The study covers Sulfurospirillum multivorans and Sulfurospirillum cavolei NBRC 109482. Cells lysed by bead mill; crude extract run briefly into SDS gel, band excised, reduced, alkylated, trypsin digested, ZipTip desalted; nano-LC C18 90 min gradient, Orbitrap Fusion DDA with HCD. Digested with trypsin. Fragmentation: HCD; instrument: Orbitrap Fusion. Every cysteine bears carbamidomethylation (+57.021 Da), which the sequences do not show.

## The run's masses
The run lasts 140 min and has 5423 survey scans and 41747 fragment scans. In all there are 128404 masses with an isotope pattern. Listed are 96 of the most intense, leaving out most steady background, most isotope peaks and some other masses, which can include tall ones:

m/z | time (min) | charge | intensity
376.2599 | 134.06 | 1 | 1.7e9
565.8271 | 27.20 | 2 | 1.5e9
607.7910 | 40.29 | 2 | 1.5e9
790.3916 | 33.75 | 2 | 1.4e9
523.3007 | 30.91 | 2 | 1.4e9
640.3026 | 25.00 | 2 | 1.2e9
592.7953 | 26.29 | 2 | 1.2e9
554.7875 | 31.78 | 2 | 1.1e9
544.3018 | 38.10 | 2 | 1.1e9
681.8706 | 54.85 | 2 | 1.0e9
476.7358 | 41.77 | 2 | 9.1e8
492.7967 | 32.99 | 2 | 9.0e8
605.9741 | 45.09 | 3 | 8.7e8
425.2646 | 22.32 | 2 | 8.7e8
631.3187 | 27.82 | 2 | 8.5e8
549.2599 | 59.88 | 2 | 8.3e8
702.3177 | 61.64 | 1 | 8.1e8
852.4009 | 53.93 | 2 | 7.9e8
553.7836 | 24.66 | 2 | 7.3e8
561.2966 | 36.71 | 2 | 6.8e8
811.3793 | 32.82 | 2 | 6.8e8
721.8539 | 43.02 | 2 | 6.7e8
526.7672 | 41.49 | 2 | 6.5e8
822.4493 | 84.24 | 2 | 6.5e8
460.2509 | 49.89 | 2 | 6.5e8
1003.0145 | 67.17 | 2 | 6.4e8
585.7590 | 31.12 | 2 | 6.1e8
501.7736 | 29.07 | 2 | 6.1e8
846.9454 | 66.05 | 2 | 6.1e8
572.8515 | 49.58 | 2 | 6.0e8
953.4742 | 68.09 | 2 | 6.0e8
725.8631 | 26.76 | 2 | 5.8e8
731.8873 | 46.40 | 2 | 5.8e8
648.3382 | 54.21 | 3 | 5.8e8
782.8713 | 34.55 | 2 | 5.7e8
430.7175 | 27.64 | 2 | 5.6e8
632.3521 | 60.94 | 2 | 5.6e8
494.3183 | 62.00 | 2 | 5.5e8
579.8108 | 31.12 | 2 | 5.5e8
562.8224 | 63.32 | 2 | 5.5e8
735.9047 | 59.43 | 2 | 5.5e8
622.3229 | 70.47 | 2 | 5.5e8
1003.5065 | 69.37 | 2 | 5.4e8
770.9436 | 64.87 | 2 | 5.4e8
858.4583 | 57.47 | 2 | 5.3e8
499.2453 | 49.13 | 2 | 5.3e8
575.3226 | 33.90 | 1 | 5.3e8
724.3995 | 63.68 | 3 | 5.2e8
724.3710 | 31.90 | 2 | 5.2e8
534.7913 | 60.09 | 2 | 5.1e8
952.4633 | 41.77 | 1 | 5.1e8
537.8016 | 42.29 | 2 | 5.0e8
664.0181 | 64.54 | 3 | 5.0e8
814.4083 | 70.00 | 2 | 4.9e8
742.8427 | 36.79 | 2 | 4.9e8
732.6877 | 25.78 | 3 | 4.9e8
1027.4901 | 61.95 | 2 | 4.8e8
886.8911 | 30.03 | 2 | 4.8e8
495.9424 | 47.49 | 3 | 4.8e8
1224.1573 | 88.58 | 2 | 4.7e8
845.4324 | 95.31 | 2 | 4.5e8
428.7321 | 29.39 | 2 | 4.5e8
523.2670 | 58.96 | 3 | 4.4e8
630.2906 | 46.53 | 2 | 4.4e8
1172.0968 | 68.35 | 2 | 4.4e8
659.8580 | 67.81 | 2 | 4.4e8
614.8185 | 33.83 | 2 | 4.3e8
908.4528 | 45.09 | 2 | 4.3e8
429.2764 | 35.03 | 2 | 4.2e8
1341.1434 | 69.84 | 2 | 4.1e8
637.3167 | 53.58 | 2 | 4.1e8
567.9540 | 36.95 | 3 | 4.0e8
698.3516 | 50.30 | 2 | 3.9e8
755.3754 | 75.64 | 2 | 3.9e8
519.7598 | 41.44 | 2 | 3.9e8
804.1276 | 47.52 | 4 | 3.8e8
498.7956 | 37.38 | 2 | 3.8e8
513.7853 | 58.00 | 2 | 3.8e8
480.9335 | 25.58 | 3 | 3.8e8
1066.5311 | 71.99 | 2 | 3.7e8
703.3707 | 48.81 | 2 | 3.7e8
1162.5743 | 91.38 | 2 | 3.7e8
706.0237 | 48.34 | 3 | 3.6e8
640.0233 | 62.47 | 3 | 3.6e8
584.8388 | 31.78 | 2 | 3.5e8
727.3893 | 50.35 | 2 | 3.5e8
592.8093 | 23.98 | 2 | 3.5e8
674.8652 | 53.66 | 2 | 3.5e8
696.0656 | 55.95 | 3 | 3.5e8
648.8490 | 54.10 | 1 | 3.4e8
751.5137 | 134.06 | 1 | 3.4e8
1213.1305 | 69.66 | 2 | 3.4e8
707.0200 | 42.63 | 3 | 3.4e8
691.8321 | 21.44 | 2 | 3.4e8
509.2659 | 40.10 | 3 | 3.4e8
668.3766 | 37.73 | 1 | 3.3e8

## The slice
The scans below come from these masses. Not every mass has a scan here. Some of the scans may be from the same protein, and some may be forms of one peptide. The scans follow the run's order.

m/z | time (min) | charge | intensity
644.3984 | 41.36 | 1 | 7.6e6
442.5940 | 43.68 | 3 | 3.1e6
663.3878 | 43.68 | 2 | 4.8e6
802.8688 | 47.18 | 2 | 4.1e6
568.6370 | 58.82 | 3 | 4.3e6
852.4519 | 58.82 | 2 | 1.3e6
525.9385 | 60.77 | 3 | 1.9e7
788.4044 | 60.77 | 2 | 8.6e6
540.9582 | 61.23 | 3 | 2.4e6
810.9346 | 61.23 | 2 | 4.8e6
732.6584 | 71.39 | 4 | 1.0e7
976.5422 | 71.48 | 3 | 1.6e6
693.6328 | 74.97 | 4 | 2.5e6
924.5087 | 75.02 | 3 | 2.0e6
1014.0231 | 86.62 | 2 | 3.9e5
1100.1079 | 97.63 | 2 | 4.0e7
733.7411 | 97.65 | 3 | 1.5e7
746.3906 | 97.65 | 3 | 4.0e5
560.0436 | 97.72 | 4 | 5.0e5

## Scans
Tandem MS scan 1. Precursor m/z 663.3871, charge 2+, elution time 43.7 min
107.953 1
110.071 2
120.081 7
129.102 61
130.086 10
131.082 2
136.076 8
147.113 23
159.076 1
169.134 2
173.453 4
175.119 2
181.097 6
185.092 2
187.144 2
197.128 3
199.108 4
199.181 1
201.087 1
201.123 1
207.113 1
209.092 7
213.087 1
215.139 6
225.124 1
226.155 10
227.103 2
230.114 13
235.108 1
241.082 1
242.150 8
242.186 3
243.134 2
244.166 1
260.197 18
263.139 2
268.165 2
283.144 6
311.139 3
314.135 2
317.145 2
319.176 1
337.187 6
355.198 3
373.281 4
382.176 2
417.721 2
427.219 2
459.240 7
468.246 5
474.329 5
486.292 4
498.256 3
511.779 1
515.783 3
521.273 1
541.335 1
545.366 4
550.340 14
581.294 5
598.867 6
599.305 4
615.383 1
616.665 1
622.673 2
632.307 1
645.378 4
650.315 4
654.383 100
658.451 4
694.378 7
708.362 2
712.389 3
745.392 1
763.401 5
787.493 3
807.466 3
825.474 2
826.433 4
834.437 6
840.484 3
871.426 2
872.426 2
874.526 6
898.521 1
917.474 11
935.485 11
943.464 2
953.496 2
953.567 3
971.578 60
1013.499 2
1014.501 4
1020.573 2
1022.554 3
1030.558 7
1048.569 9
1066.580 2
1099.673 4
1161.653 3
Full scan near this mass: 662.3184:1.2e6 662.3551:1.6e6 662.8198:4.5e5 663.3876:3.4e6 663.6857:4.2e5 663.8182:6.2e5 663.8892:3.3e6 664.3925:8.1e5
Annotation:
- y1-H2O, 129.10
- y1-NH3, 130.09
- y1, 147.11
- PS internal, 185.09
- TI-CO internal, 187.14
- TI-H2O internal, 197.13
- a2, 199.11
- b2-H2O, 209.09
- TI internal, 215.14
- EL-H2O internal, 225.12
- PK internal, 226.16
- b2, 227.10
- y2-H2O, 242.19
- EL internal, 243.13
- y2, 260.20
- PSE internal, 314.14
- b3-H2O, 337.19
- b3, 355.20
- y3, 373.28
- b8-H2O 2+, 417.72
- PSEL internal, 427.22
- b9-H2O 2+, 468.25
- y4, 474.33
- y9 2+, 486.29
- PSELA internal, 498.26
- b5-H2O, 521.27
- y10-H2O 2+, 541.34
- y5, 545.37
- y10 2+, 550.34
- y11 2+, 598.87
- PSELAT internal, 599.31
- b6-H2O, 650.32
- precursor-H2O 2+, 654.38
- y6, 658.45
- b7-H2O, 763.40
- y7, 787.49
- b8-H2O, 834.44
- y8, 874.53
- b9-H2O, 935.49
- b9, 953.50
- y9-H2O, 953.57
- y9, 971.58
- b10-H2O, 1048.57
- b10, 1066.58
- y10, 1099.67
- b11-H2O, 1161.65
Candidates, best first:
  EPKPSELATIIK	99%
Source protein: Manganese/zinc/iron chelate uptake transporter (MZT) family, periplasmic-binding protein (SMUL_0188, A0AA86DYA4)

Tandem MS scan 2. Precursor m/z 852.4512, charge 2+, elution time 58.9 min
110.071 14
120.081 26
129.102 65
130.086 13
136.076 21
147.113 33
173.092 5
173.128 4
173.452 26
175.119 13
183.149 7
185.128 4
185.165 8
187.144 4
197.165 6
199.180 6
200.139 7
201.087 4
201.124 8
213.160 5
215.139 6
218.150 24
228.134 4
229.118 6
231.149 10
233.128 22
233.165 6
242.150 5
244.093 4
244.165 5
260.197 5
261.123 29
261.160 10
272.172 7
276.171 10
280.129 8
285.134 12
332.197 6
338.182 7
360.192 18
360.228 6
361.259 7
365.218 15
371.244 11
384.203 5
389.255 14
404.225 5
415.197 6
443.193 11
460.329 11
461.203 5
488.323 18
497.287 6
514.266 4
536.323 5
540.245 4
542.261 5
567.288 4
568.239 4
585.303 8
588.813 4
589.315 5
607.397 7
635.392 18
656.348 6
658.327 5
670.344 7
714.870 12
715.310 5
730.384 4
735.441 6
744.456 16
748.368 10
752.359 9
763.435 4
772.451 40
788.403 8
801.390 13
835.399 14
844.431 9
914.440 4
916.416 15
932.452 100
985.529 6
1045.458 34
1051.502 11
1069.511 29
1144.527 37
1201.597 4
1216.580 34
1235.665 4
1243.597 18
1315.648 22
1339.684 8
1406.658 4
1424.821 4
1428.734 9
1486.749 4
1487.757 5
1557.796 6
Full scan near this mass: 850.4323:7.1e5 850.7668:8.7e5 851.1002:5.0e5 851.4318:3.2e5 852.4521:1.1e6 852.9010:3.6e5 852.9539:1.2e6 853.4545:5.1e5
Annotation:
- imm H, 110.07
- imm F, 120.08
- y1-H2O, 129.10
- y1-NH3, 130.09
- imm Y, 136.08
- y1, 147.11
- IV-CO internal, 185.17
- y2-H2O, 200.14
- y2-NH3, 201.12
- IV internal, 213.16
- y2, 218.15
- FI-CO internal, 233.17
- FI internal, 261.16
- b2, 276.17
- FH internal, 285.13
- FIV internal, 360.23
- a3, 361.26
- y3, 365.22
- b3-H2O, 371.24
- VFH internal, 384.20
- b3, 389.26
- a4, 460.33
- b4, 488.32
- IVFH internal, 497.29
- PSYGY internal, 568.24
- y5, 585.30
- b10 2+, 588.81
- b10 2+ M+1, 589.32
- a5, 607.40
- b5, 635.39
- y11 2+, 658.33
- b11 2+, 670.34
- y12 2+, 714.87
- PSYGYF internal, 715.31
- a6, 744.46
- y6, 748.37
- b6, 772.45
- y13 2+, 788.40
- y7, 835.40
- y8-H2O, 914.44
- y8, 932.45
- y9-H2O, 1051.50
- y9, 1069.51
- y10, 1216.58
- y11, 1315.65
- b11, 1339.68
- y12, 1428.73
- b12, 1486.75
- b12 M+1, 1487.76
- b13, 1557.80
Candidates, best first:
  KFIVFHPSYGYFAK	99%
Source protein: Manganese/zinc/iron chelate uptake transporter (MZT) family, periplasmic-binding protein (SMUL_0188, A0AA86DYA4)

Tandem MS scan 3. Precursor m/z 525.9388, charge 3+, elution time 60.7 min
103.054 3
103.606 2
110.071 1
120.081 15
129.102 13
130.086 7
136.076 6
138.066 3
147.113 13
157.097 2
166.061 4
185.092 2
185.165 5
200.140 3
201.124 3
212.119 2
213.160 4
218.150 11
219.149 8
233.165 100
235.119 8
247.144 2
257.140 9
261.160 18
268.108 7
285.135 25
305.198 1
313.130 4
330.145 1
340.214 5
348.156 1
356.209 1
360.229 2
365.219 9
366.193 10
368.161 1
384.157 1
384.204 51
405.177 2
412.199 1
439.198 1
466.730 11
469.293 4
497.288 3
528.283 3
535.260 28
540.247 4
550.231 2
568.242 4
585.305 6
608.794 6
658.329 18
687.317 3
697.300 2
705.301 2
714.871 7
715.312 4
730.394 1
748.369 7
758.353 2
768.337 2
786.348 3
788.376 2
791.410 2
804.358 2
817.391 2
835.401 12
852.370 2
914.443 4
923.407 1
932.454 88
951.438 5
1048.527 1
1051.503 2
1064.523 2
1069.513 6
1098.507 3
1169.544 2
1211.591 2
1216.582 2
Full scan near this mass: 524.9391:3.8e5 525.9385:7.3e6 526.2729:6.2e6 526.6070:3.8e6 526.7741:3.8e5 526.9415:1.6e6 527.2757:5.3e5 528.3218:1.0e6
Against scan 2, this peptide measures about 128.09 Da lighter. Shared peaks include that scan's y5, y6, y7, y8, y9, y10, y11 2+ and y12 2+. Shifted by that mass: scan 2's b3 to 261.16 (b2 here), b4 to 360.23 (b3 here), b11 to 1211.59 (b10 here).
Annotation:
- imm H, 110.07
- imm F, 120.08
- y1-H2O, 129.10
- y1-NH3, 130.09
- imm Y, 136.08
- y1, 147.11
- PS-CO internal, 157.10
- PS internal, 185.09
- IV-CO internal, 185.17
- y2-H2O, 200.14
- y2-NH3, 201.12
- IV internal, 213.16
- y2, 218.15
- VF-CO internal, 219.15
- a2, 233.17
- HP internal, 235.12
- VF internal, 247.14
- FH-CO internal, 257.14
- b2, 261.16
- FH internal, 285.14
- PSY-H2O internal, 330.15
- PSY internal, 348.16
- b3, 360.23
- y3, 365.22
- GYF internal, 368.16
- YGY internal, 384.16
- VFH internal, 384.20
- PSYG internal, 405.18
- GYFA internal, 439.20
- y8 2+, 466.73
- IVFH internal, 497.29
- y4, 528.28
- y9 2+, 535.26
- PSYGY internal, 568.24
- y5, 585.31
- y10 2+, 608.79
- y11 2+, 658.33
- y12 2+, 714.87
- PSYGYF internal, 715.31
- y6, 748.37
- y7-H2O, 817.39
- y7, 835.40
- y8-H2O, 914.44
- y8, 932.45
- b9, 1048.53
- y9-H2O, 1051.50
- y9, 1069.51
- b10, 1211.59
- y10, 1216.58
Candidates, best first:
  FIVFHPSYGYFAK	99%
Source protein: Manganese/zinc/iron chelate uptake transporter (MZT) family, periplasmic-binding protein (SMUL_0188, A0AA86DYA4)

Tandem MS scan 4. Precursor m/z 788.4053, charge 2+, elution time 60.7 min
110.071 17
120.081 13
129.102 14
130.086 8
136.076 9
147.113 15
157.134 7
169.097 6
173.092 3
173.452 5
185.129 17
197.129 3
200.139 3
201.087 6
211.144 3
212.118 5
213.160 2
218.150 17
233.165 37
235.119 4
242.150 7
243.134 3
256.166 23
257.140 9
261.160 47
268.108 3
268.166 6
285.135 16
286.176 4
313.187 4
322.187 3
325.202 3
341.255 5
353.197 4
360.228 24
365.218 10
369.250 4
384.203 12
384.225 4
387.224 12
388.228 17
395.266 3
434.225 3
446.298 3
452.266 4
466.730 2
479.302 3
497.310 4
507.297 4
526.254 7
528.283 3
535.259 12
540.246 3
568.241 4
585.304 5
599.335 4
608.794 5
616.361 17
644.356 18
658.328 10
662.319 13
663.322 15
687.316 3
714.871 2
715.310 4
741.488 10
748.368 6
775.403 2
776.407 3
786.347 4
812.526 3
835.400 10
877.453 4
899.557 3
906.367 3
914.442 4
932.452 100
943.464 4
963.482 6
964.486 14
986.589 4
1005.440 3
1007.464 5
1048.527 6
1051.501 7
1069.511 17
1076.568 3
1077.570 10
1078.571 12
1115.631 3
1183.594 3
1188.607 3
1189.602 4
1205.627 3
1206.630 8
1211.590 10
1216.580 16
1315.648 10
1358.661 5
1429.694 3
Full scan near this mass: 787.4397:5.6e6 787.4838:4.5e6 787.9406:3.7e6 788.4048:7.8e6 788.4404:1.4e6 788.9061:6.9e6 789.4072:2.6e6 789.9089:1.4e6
The same neutral mass as scan 3, at another charge and at about the same time. The peaks in common include that scan's y8, y8 2+, y9, y9 2+, y10, y10 2+, y11 2+ and y12 2+.
Annotation:
- imm H, 110.07
- imm F, 120.08
- y1-H2O, 129.10
- y1-NH3, 130.09
- imm Y, 136.08
- y1, 147.11
- y2-H2O, 200.14
- IV internal, 213.16
- y2, 218.15
- a2, 233.17
- HP internal, 235.12
- FH-CO internal, 257.14
- b2, 261.16
- FH internal, 285.14
- b3, 360.23
- y3, 365.22
- VFH internal, 384.20
- y8 2+, 466.73
- a4, 479.30
- b4, 507.30
- y9-H2O 2+, 526.25
- y4, 528.28
- y9 2+, 535.26
- PSYGY internal, 568.24
- y5, 585.30
- y10 2+, 608.79
- a5, 616.36
- b5, 644.36
- y11 2+, 658.33
- y12 2+, 714.87
- PSYGYF internal, 715.31
- y6, 748.37
- y7, 835.40
- y8-H2O, 914.44
- y8, 932.45
- b9, 1048.53
- y9-H2O, 1051.50
- y9, 1069.51
- a10, 1183.59
- b10, 1211.59
- y10, 1216.58
- y11, 1315.65
- b11, 1358.66
- b12, 1429.69
Candidates, best first:
  FIVFHPSYGYFAK	99%
Source protein: Manganese/zinc/iron chelate uptake transporter (MZT) family, periplasmic-binding protein (SMUL_0188, A0AA86DYA4)

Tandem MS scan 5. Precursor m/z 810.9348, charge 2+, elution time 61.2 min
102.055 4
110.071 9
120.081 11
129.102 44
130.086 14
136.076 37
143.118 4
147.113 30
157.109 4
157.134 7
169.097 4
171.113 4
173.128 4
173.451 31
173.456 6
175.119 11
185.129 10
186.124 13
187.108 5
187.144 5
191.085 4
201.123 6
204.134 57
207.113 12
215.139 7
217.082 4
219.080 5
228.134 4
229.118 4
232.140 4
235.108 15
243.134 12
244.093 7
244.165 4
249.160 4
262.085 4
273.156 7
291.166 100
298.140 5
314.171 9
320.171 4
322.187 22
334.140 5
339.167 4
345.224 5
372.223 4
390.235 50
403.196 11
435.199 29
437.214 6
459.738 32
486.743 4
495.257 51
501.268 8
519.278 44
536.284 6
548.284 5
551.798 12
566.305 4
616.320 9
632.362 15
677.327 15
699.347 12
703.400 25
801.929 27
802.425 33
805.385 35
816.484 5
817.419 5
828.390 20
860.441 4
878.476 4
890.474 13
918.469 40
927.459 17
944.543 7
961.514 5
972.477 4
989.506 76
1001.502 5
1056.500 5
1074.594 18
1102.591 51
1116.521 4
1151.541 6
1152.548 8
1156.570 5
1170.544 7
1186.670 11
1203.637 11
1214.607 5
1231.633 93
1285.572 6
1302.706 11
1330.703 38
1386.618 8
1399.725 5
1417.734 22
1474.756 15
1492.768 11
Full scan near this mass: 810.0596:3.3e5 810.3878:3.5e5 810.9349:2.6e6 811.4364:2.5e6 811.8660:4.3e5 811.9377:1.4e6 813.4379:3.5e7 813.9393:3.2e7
Annotation:
- imm E, 102.06
- y1-H2O, 129.10
- y1-NH3, 130.09
- imm Y, 136.08
- y1, 147.11
- IA-CO internal, 157.13
- IA internal, 185.13
- y2-H2O, 186.12
- y2-NH3, 187.11
- DL-CO internal, 201.12
- y2, 204.13
- LE-CO internal, 215.14
- DL internal, 229.12
- LE internal, 243.13
- y3-H2O, 273.16
- y3, 291.17
- AIE internal, 314.17
- b2, 320.17
- y4-H2O, 372.22
- y4, 390.24
- b3, 435.20
- b7 2+, 459.74
- b8-NH3 2+, 486.74
- b8 2+, 495.26
- y5-H2O, 501.27
- y5, 519.28
- b4, 548.28
- b9 2+, 551.80
- b10 2+, 616.32
- y6, 632.36
- b5, 677.33
- y7, 703.40
- precursor-H2O 2+, 801.93
- precursor-NH3 2+, 802.43
- b6, 805.39
- y8, 816.48
- a7, 890.47
- b7, 918.47
- y9, 944.54
- a8, 961.51
- b8-NH3, 972.48
- b8, 989.51
- a9, 1074.59
- b9, 1102.59
- y11, 1186.67
- a10, 1203.64
- b10-NH3, 1214.61
- b10, 1231.63
- a11, 1302.71
- b11, 1330.70
- b12-H2O, 1399.73
- b12, 1417.73
- b13, 1474.76
Candidates, best first:
  RYDLEQIAIEVSGK	99%
Source protein: Manganese/zinc/iron chelate uptake transporter (MZT) family, periplasmic-binding protein (SMUL_0188, A0AA86DYA4)

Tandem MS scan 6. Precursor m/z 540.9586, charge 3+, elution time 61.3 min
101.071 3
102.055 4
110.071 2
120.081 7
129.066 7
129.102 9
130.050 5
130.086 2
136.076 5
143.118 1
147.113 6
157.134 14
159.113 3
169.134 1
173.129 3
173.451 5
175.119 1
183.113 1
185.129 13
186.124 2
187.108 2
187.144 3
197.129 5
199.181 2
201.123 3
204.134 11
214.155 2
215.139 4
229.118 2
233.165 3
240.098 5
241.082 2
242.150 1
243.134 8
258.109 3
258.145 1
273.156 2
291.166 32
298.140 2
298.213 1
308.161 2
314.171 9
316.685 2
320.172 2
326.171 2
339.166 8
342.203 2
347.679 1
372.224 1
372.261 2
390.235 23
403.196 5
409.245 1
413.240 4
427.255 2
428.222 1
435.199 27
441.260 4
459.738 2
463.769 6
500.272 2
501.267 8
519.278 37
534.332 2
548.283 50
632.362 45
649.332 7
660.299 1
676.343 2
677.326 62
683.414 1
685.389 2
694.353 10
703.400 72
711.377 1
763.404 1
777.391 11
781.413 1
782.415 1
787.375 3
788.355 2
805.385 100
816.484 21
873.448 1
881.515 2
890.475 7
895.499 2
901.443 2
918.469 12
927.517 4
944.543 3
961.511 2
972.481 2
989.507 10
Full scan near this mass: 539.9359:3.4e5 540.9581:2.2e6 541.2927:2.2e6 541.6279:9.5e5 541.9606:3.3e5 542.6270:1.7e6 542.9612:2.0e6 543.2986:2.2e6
The same neutral mass as scan 5, in a different charge state and at about the same time. Shared peaks include that scan's y2, y3, y4, y5, y6, y7, y8 and y9.
Annotation:
- imm Q, 101.07
- imm E, 102.06
- y1-H2O, 129.10
- y1-NH3, 130.09
- imm Y, 136.08
- y1, 147.11
- IA-CO internal, 157.13
- IA internal, 185.13
- y2-H2O, 186.12
- y2-NH3, 187.11
- DL-CO internal, 201.12
- y2, 204.13
- QI-CO internal, 214.16
- LE-CO internal, 215.14
- DL internal, 229.12
- EQ-H2O internal, 240.10
- QI internal, 242.15
- LE internal, 243.13
- EQ internal, 258.11
- y3-H2O, 273.16
- y3, 291.17
- IAI internal, 298.21
- AIE internal, 314.17
- y6 2+, 316.69
- b2, 320.17
- b5 2+, 339.17
- IEV internal, 342.20
- y4-H2O, 372.22
- y4, 390.24
- b6 2+, 403.20
- AIEV internal, 413.24
- IAIE internal, 427.26
- b3, 435.20
- b7 2+, 459.74
- y9-H2O 2+, 463.77
- y5-H2O, 501.27
- y5, 519.28
- b4, 548.28
- y6, 632.36
- a5, 649.33
- b5-NH3, 660.30
- b5, 677.33
- y7-H2O, 685.39
- y7, 703.40
- a6, 777.39
- b6-H2O, 787.38
- b6-NH3, 788.36
- b6, 805.39
- y8, 816.48
- a7, 890.48
- b7-NH3, 901.44
- b7, 918.47
- y9-NH3, 927.52
- y9, 944.54
- a8, 961.51
- b8-NH3, 972.48
- b8, 989.51
Candidates, best first:
  RYDLEQIAIEVSGK	99%
Source protein: Manganese/zinc/iron chelate uptake transporter (MZT) family, periplasmic-binding protein (SMUL_0188, A0AA86DYA4)

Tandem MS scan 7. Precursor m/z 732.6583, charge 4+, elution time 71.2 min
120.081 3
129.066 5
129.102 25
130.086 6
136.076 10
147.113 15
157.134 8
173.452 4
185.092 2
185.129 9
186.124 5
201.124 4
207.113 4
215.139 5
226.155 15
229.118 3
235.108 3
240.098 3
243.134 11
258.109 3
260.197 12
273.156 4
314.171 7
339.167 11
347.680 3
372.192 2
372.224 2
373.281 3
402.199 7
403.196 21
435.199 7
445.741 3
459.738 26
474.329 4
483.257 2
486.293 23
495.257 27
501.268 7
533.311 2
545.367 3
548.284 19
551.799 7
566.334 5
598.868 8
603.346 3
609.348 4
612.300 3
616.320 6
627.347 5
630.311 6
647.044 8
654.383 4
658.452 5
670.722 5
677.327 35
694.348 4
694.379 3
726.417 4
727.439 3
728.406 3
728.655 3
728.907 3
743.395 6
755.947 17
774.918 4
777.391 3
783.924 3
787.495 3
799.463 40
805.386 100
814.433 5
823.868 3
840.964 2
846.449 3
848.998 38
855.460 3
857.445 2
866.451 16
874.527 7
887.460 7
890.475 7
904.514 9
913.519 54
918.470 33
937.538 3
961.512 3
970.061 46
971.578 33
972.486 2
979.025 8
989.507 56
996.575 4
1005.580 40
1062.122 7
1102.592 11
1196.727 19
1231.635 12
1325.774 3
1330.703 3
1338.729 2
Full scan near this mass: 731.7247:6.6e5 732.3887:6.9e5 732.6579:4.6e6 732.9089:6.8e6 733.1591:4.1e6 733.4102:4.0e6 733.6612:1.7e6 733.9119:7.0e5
Relative to scan 5, the neutral mass is about 1306.75 Da heavier. Recurring here: that scan's b8, b8 2+, b9, b9 2+, b10, b10 2+, b11 and y1.
Annotation:
- y1-H2O, 129.10
- y1-NH3, 130.09
- imm Y, 136.08
- y1, 147.11
- IA-CO internal, 157.13
- PS internal, 185.09
- IA internal, 185.13
- GK internal, 186.12
- DL-CO internal, 201.12
- TI internal, 215.14
- PK internal, 226.16
- DL internal, 229.12
- EQ-H2O internal, 240.10
- LE internal, 243.13
- EQ internal, 258.11
- y2, 260.20
- SGK internal, 273.16
- AIE internal, 314.17
- b5 2+, 339.17
- VSGK internal, 372.22
- y3, 373.28
- SGKE internal, 402.20
- b6 2+, 403.20
- b3, 435.20
- b7 2+, 459.74
- y4, 474.33
- y9 2+, 486.29
- b8 2+, 495.26
- y15 3+, 533.31
- y5, 545.37
- b4, 548.28
- b9 2+, 551.80
- y16 3+, 566.33
- y11 2+, 598.87
- y17 3+, 609.35
- b10 2+, 616.32
- y18 3+, 647.04
- y12-H2O 2+, 654.38
- y6, 658.45
- y19 3+, 670.72
- b5, 677.33
- y13 2+, 727.44
- precursor-NH3 4+, 728.41
- precursor-NH3 4+ M+1, 728.66
- precursor-NH3 4+ M+2, 728.91
- y14 2+, 755.95
- a6, 777.39
- y7, 787.50
- y15 2+, 799.46
- b6, 805.39
- y16 2+, 849.00
- b15-H2O 2+, 857.45
- b15 2+, 866.45
- y8, 874.53
- a7, 890.48
- y17-H2O 2+, 904.51
- y17 2+, 913.52
- b7, 918.47
- a8, 961.51
- y18 2+, 970.06
- y9, 971.58
- b8-NH3, 972.49
- b17 2+, 979.03
- b8, 989.51
- y19-H2O 2+, 996.58
- y19 2+, 1005.58
- y20 2+, 1062.12
- b9, 1102.59
- y11, 1196.73
- b10, 1231.64
- y12, 1325.77
- b11, 1330.70
Candidates, best first:
  RYDLEQIAIEVSGKEPKPSELATIIK	99%
Source protein: Manganese/zinc/iron chelate uptake transporter (MZT) family, periplasmic-binding protein (SMUL_0188, A0AA86DYA4)

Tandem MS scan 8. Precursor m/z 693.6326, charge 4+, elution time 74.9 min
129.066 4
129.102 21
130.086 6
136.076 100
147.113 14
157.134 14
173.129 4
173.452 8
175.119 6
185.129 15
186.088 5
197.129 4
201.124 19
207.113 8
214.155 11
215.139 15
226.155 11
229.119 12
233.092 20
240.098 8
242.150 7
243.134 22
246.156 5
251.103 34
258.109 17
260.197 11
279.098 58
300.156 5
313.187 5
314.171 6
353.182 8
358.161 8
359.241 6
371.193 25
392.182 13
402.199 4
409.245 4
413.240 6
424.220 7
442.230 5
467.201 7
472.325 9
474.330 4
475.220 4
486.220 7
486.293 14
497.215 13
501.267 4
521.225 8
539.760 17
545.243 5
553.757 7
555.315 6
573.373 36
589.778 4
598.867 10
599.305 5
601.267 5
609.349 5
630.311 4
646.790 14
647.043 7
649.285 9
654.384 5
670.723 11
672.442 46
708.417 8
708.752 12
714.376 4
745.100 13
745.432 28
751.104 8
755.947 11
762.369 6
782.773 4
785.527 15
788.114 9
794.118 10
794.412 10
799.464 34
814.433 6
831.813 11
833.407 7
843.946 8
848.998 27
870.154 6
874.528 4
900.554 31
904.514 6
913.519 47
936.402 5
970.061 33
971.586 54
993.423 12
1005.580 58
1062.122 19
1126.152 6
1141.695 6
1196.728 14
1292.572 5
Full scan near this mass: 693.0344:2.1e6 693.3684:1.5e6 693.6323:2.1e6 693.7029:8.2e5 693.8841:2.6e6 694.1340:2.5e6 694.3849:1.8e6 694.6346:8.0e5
Against scan 7, this peptide measures about 156.10 Da lighter. The peaks in common include that scan's y16 2+, y17 2+, y17 3+, y18 2+, y18 3+, y19 2+, y19 3+ and y20 2+. Moved by the same mass: scan 7's b3 to 279.10 (b2 here), b4 to 392.18 (b3 here), b5 to 521.23 (b4 here), b6 to 649.29 (b5 here), b7 to 762.37 (b6 here).
Annotation:
- y1-H2O, 129.10
- y1-NH3, 130.09
- imm Y, 136.08
- y1, 147.11
- IA-CO internal, 157.13
- IA internal, 185.13
- TI-H2O internal, 197.13
- DL-CO internal, 201.12
- QI-CO internal, 214.16
- TI internal, 215.14
- PK internal, 226.16
- DL internal, 229.12
- EQ-H2O internal, 240.10
- QI internal, 242.15
- LE internal, 243.13
- a2, 251.10
- EQ internal, 258.11
- y2, 260.20
- b2, 279.10
- QIA internal, 313.19
- AIE internal, 314.17
- LEQ-H2O internal, 353.18
- DLE internal, 358.16
- LEQ internal, 371.19
- b3, 392.18
- SGKE internal, 402.20
- AIEV internal, 413.24
- EQIA internal, 442.23
- y4, 474.33
- DLEQ internal, 486.22
- y9 2+, 486.29
- b4, 521.23
- y11 2+, 598.87
- PSELAT internal, 599.31
- y17 3+, 609.35
- y18 3+, 647.04
- b5, 649.29
- y12-H2O 2+, 654.38
- y19 3+, 670.72
- y20 3+, 708.42
- y20 3+ M+1, 708.75
- y21 3+, 751.10
- y14 2+, 755.95
- b6, 762.37
- y22 3+, 794.12
- y15 2+, 799.46
- y23 3+, 831.81
- b7, 833.41
- y16 2+, 849.00
- y24 3+, 870.15
- y8, 874.53
- y17-H2O 2+, 904.51
- y17 2+, 913.52
- y18 2+, 970.06
- y9, 971.59
- y19 2+, 1005.58
- y20 2+, 1062.12
- y21 2+, 1126.15
- y11, 1196.73
Candidates, best first:
  YDLEQIAIEVSGKEPKPSELATIIK	99%
Source protein: Manganese/zinc/iron chelate uptake transporter (MZT) family, periplasmic-binding protein (SMUL_0188, A0AA86DYA4)

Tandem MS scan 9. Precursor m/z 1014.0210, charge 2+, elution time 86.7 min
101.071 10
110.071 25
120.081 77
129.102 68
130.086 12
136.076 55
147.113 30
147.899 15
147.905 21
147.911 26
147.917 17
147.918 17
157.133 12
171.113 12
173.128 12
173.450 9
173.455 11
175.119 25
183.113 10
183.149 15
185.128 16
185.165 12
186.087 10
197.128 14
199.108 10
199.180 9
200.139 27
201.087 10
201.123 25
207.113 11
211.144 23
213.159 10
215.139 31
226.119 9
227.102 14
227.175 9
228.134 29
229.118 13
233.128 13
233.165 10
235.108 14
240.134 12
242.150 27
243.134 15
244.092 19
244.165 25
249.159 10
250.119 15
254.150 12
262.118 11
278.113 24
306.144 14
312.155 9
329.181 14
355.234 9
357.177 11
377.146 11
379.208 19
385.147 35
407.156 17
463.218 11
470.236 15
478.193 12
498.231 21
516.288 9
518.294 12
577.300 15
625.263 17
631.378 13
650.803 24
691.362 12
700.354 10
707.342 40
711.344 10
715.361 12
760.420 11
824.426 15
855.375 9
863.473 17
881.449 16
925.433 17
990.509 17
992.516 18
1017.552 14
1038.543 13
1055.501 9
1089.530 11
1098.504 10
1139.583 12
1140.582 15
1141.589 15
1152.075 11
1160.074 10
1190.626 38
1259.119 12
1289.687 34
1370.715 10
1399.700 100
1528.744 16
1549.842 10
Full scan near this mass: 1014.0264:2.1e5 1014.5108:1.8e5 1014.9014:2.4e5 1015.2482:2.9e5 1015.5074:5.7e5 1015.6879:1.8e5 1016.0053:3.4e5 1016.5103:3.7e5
Annotation:
- imm Q, 101.07
- imm F, 120.08
- y1-H2O, 129.10
- y1-NH3, 130.09
- imm Y, 136.08
- y1, 147.11
- a2, 250.12
- b2, 278.11
- SIQ internal, 329.18
- b3, 407.16
- b4, 478.19
- b5, 625.26
- y6, 691.36
- y9, 990.51
- y11, 1190.63
- y12, 1289.69
- y14, 1549.84
Candidates, best first:
  NYEAFIVSIDALDTSIQK	99%
Source protein: Manganese/zinc/iron chelate uptake transporter (MZT) family, periplasmic-binding protein (SMUL_0188, A0AA86DYA4)

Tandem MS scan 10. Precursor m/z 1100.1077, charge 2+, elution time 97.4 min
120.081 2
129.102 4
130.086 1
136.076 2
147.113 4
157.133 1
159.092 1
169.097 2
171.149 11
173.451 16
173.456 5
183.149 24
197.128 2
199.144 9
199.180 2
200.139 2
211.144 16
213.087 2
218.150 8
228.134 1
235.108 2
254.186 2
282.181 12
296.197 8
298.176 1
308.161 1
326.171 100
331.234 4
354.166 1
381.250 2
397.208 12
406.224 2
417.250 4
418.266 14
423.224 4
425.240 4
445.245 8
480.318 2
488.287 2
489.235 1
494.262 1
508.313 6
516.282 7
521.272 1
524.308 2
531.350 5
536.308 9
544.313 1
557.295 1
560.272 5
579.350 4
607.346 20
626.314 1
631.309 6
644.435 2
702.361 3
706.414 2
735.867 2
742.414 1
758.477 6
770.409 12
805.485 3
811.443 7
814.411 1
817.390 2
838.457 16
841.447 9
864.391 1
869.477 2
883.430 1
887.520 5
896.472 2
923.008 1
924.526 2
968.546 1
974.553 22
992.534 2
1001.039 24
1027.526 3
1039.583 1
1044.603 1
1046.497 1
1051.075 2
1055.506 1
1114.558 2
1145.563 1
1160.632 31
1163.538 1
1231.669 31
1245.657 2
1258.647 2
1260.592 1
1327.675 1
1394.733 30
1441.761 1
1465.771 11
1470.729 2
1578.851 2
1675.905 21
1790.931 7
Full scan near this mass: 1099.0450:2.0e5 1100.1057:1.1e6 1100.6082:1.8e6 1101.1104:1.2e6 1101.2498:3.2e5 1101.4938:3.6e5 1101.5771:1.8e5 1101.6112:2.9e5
Annotation:
- y1-H2O, 129.10
- y1-NH3, 130.09
- imm Y, 136.08
- y1, 147.11
- imm W, 159.09
- a2, 171.15
- PI-CO internal, 183.15
- VP internal, 197.13
- b2, 199.14
- y2-H2O, 200.14
- PI internal, 211.14
- DP internal, 213.09
- y2, 218.15
- NL internal, 228.13
- AY internal, 235.11
- PLA internal, 282.18
- b3, 296.20
- PID internal, 326.17
- y3, 331.23
- DPLA internal, 397.21
- y4, 418.27
- PIDP internal, 423.22
- VPID internal, 425.24
- PLAY internal, 445.25
- PLAYA internal, 516.28
- b5, 524.31
- y5, 531.35
- PIDPL internal, 536.31
- PIDPLA internal, 607.35
- y6, 644.44
- PLAYAW internal, 702.36
- y7, 758.48
- b8, 805.49
- y15 2+, 838.46
- y8, 887.52
- b9, 968.55
- y9, 974.55
- y18-NH3 2+, 992.53
- y18 2+, 1001.04
- b10, 1039.58
- y10, 1160.63
- y11, 1231.67
- y12, 1394.73
- y13, 1465.77
- y14, 1578.85
- y15, 1675.91
- y16, 1790.93
Candidates, best first:
  VVPIDPLAYAWSENLLSIAK	99%
Source protein: Manganese/zinc/iron chelate uptake transporter (MZT) family, periplasmic-binding protein (SMUL_0188, A0AA86DYA4)

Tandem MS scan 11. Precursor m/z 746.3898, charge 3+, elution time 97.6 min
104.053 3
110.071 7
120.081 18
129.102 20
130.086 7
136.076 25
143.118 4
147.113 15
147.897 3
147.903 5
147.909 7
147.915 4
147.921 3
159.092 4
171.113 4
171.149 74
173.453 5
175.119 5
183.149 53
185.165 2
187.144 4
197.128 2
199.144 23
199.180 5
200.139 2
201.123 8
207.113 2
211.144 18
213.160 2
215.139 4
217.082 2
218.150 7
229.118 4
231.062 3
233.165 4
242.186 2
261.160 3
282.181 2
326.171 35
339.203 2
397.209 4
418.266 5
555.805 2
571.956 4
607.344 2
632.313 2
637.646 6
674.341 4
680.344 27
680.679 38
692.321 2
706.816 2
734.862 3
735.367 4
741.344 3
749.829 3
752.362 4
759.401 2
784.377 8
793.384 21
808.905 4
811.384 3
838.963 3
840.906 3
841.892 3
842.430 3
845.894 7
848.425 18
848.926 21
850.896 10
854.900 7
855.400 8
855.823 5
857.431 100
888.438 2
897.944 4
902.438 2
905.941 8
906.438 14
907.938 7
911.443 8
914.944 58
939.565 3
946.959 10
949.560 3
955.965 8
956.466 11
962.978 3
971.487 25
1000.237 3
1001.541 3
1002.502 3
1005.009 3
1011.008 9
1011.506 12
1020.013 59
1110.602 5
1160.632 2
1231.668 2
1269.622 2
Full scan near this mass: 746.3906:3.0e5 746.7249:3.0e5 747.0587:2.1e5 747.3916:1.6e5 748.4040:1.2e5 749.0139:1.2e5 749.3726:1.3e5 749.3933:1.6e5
Against scan 10, the neutral mass is about 37.95 Da heavier. Recurring here: scan 10's b2, y1, y2 and y4. Shifted by that mass, divided by the ion's charge: scan 10's y11 to 1269.62, y15 2+ to 857.43, y18 2+ to 1020.01.
Annotation:
- y1-H2O, 129.10
- y1-NH3, 130.09
- imm Y, 136.08
- y1, 147.11
- imm W, 159.09
- a2, 171.15
- PI-CO internal, 183.15
- VP internal, 197.13
- b2, 199.14
- y2-H2O, 200.14
- y2-NH3, 201.12
- PI internal, 211.14
- y2, 218.15
- ID internal, 229.12
- PLA internal, 282.18
- PID internal, 326.17
- DPLA internal, 397.21
- y4, 418.27
- PIDPLA internal, 607.34
- y18 3+, 680.34
- y18 3+ M+1, 680.68
- y13 2+, 752.36
- y14 2+, 808.91
- y15-H2O 2+, 848.43
- y15-H2O 2+ M+1, 848.93
- y15 2+, 857.43
- y16-H2O 2+, 905.94
- y16-NH3 2+, 906.44
- y16 2+, 914.94
- y17-NH3 2+, 962.98
- y17 2+, 971.49
- y18-H2O 2+, 1011.01
- y18-NH3 2+, 1011.51
- y18 2+, 1020.01
- y11, 1269.62
Candidates, best first:
  VVPIDPLAYAWSENLLSIAK plus a calcium ion in place of two protons (+37.947 Da), site not determined	90%
Source protein: Manganese/zinc/iron chelate uptake transporter (MZT) family, periplasmic-binding protein (SMUL_0188, A0AA86DYA4)

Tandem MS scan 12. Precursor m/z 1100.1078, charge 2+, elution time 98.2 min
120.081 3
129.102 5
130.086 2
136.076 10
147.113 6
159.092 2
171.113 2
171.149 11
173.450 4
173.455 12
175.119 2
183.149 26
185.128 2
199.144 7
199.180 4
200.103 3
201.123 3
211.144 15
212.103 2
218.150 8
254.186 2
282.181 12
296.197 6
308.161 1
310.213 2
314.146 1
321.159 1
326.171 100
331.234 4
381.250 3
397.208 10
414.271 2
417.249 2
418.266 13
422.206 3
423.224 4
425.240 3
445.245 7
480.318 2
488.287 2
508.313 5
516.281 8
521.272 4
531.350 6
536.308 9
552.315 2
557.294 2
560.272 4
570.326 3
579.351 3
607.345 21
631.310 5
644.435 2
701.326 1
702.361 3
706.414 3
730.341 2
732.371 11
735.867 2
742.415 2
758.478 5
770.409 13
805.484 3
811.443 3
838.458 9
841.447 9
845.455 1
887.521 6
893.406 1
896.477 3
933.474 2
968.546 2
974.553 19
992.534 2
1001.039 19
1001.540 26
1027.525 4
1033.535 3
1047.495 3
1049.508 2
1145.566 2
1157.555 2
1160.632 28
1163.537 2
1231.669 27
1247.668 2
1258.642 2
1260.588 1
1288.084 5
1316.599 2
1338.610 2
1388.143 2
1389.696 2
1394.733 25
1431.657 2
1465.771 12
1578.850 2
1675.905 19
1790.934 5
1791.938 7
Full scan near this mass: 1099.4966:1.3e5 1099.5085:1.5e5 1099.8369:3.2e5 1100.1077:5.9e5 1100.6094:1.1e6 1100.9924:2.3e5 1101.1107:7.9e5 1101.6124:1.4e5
The same precursor as scan 10. Recurring here: scan 10's y11, y12, y13, y14, y15, y15 2+, y16 and y18 2+.
Annotation:
- y1-H2O, 129.10
- y1-NH3, 130.09
- imm Y, 136.08
- y1, 147.11
- imm W, 159.09
- a2, 171.15
- b2, 199.14
- y2-NH3, 201.12
- y2, 218.15
- PLA internal, 282.18
- b3, 296.20
- VPI internal, 310.21
- PID internal, 326.17
- y3, 331.23
- DPLA internal, 397.21
- y4, 418.27
- PIDP internal, 423.22
- VPID internal, 425.24
- PLAY internal, 445.25
- PLAYA internal, 516.28
- y5, 531.35
- PIDPL internal, 536.31
- PIDPLA internal, 607.35
- y6, 644.44
- PLAYAW internal, 702.36
- y7, 758.48
- b8, 805.48
- y15 2+, 838.46
- y8, 887.52
- b9, 968.55
- y9, 974.55
- y18-NH3 2+, 992.53
- y18 2+, 1001.04
- y18 2+ M+1, 1001.54
- y10, 1160.63
- y11, 1231.67
- y12, 1394.73
- y13, 1465.77
- y14, 1578.85
- y15, 1675.91
- y16, 1790.93
- y16 M+1, 1791.94
Candidates, best first:
  VVPIDPLAYAWSENLLSIAK	99%
Source protein: Manganese/zinc/iron chelate uptake transporter (MZT) family, periplasmic-binding protein (SMUL_0188, A0AA86DYA4)

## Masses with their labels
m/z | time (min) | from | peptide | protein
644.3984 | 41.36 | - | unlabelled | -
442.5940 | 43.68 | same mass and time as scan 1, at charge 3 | EPKPSELATIIK | Manganese/zinc/iron chelate uptake transporter (MZT) family, periplasmic-binding protein (A0AA86DYA4)
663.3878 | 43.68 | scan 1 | EPKPSELATIIK | Manganese/zinc/iron chelate uptake transporter (MZT) family, periplasmic-binding protein (A0AA86DYA4)
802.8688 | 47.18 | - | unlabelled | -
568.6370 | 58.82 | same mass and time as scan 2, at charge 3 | KFIVFHPSYGYFAK | Manganese/zinc/iron chelate uptake transporter (MZT) family, periplasmic-binding protein (A0AA86DYA4)
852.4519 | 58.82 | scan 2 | KFIVFHPSYGYFAK | Manganese/zinc/iron chelate uptake transporter (MZT) family, periplasmic-binding protein (A0AA86DYA4)
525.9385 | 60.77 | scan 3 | FIVFHPSYGYFAK | Manganese/zinc/iron chelate uptake transporter (MZT) family, periplasmic-binding protein (A0AA86DYA4)
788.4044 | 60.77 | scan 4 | FIVFHPSYGYFAK | Manganese/zinc/iron chelate uptake transporter (MZT) family, periplasmic-binding protein (A0AA86DYA4)
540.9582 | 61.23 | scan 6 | RYDLEQIAIEVSGK | Manganese/zinc/iron chelate uptake transporter (MZT) family, periplasmic-binding protein (A0AA86DYA4)
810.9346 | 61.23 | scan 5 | RYDLEQIAIEVSGK | Manganese/zinc/iron chelate uptake transporter (MZT) family, periplasmic-binding protein (A0AA86DYA4)
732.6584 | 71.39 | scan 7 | RYDLEQIAIEVSGKEPKPSELATIIK | Manganese/zinc/iron chelate uptake transporter (MZT) family, periplasmic-binding protein (A0AA86DYA4)
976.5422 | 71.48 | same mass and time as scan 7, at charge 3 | RYDLEQIAIEVSGKEPKPSELATIIK | Manganese/zinc/iron chelate uptake transporter (MZT) family, periplasmic-binding protein (A0AA86DYA4)
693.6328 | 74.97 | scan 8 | YDLEQIAIEVSGKEPKPSELATIIK | Manganese/zinc/iron chelate uptake transporter (MZT) family, periplasmic-binding protein (A0AA86DYA4)
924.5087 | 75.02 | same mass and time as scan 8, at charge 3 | YDLEQIAIEVSGKEPKPSELATIIK | Manganese/zinc/iron chelate uptake transporter (MZT) family, periplasmic-binding protein (A0AA86DYA4)
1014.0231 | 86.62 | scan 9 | NYEAFIVSIDALDTSIQK | Manganese/zinc/iron chelate uptake transporter (MZT) family, periplasmic-binding protein (A0AA86DYA4)
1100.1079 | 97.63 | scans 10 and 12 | VVPIDPLAYAWSENLLSIAK | Manganese/zinc/iron chelate uptake transporter (MZT) family, periplasmic-binding protein (A0AA86DYA4)
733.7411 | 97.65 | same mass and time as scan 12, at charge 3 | VVPIDPLAYAWSENLLSIAK | Manganese/zinc/iron chelate uptake transporter (MZT) family, periplasmic-binding protein (A0AA86DYA4)
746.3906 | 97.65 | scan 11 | VVPIDPLAYAWSENLLSIAK, carrying a calcium ion in place of two protons (+37.947 Da) at an undetermined site | Manganese/zinc/iron chelate uptake transporter (MZT) family, periplasmic-binding protein (A0AA86DYA4)
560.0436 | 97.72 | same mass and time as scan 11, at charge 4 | VVPIDPLAYAWSENLLSIAK and a calcium ion in place of two protons (+37.947 Da), position not fixed by the fragments | Manganese/zinc/iron chelate uptake transporter (MZT) family, periplasmic-binding protein (A0AA86DYA4)

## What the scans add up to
- Scans 1, 2, 3, 4, 5, 6, 7, 8, 9, 10, 11 and 12: 8 peptides of Manganese/zinc/iron chelate uptake transporter (MZT) family, periplasmic-binding protein (SMUL_0188, A0AA86DYA4). These scans cover residues 169-186, 195-234 and 266-285 of its 292 residues.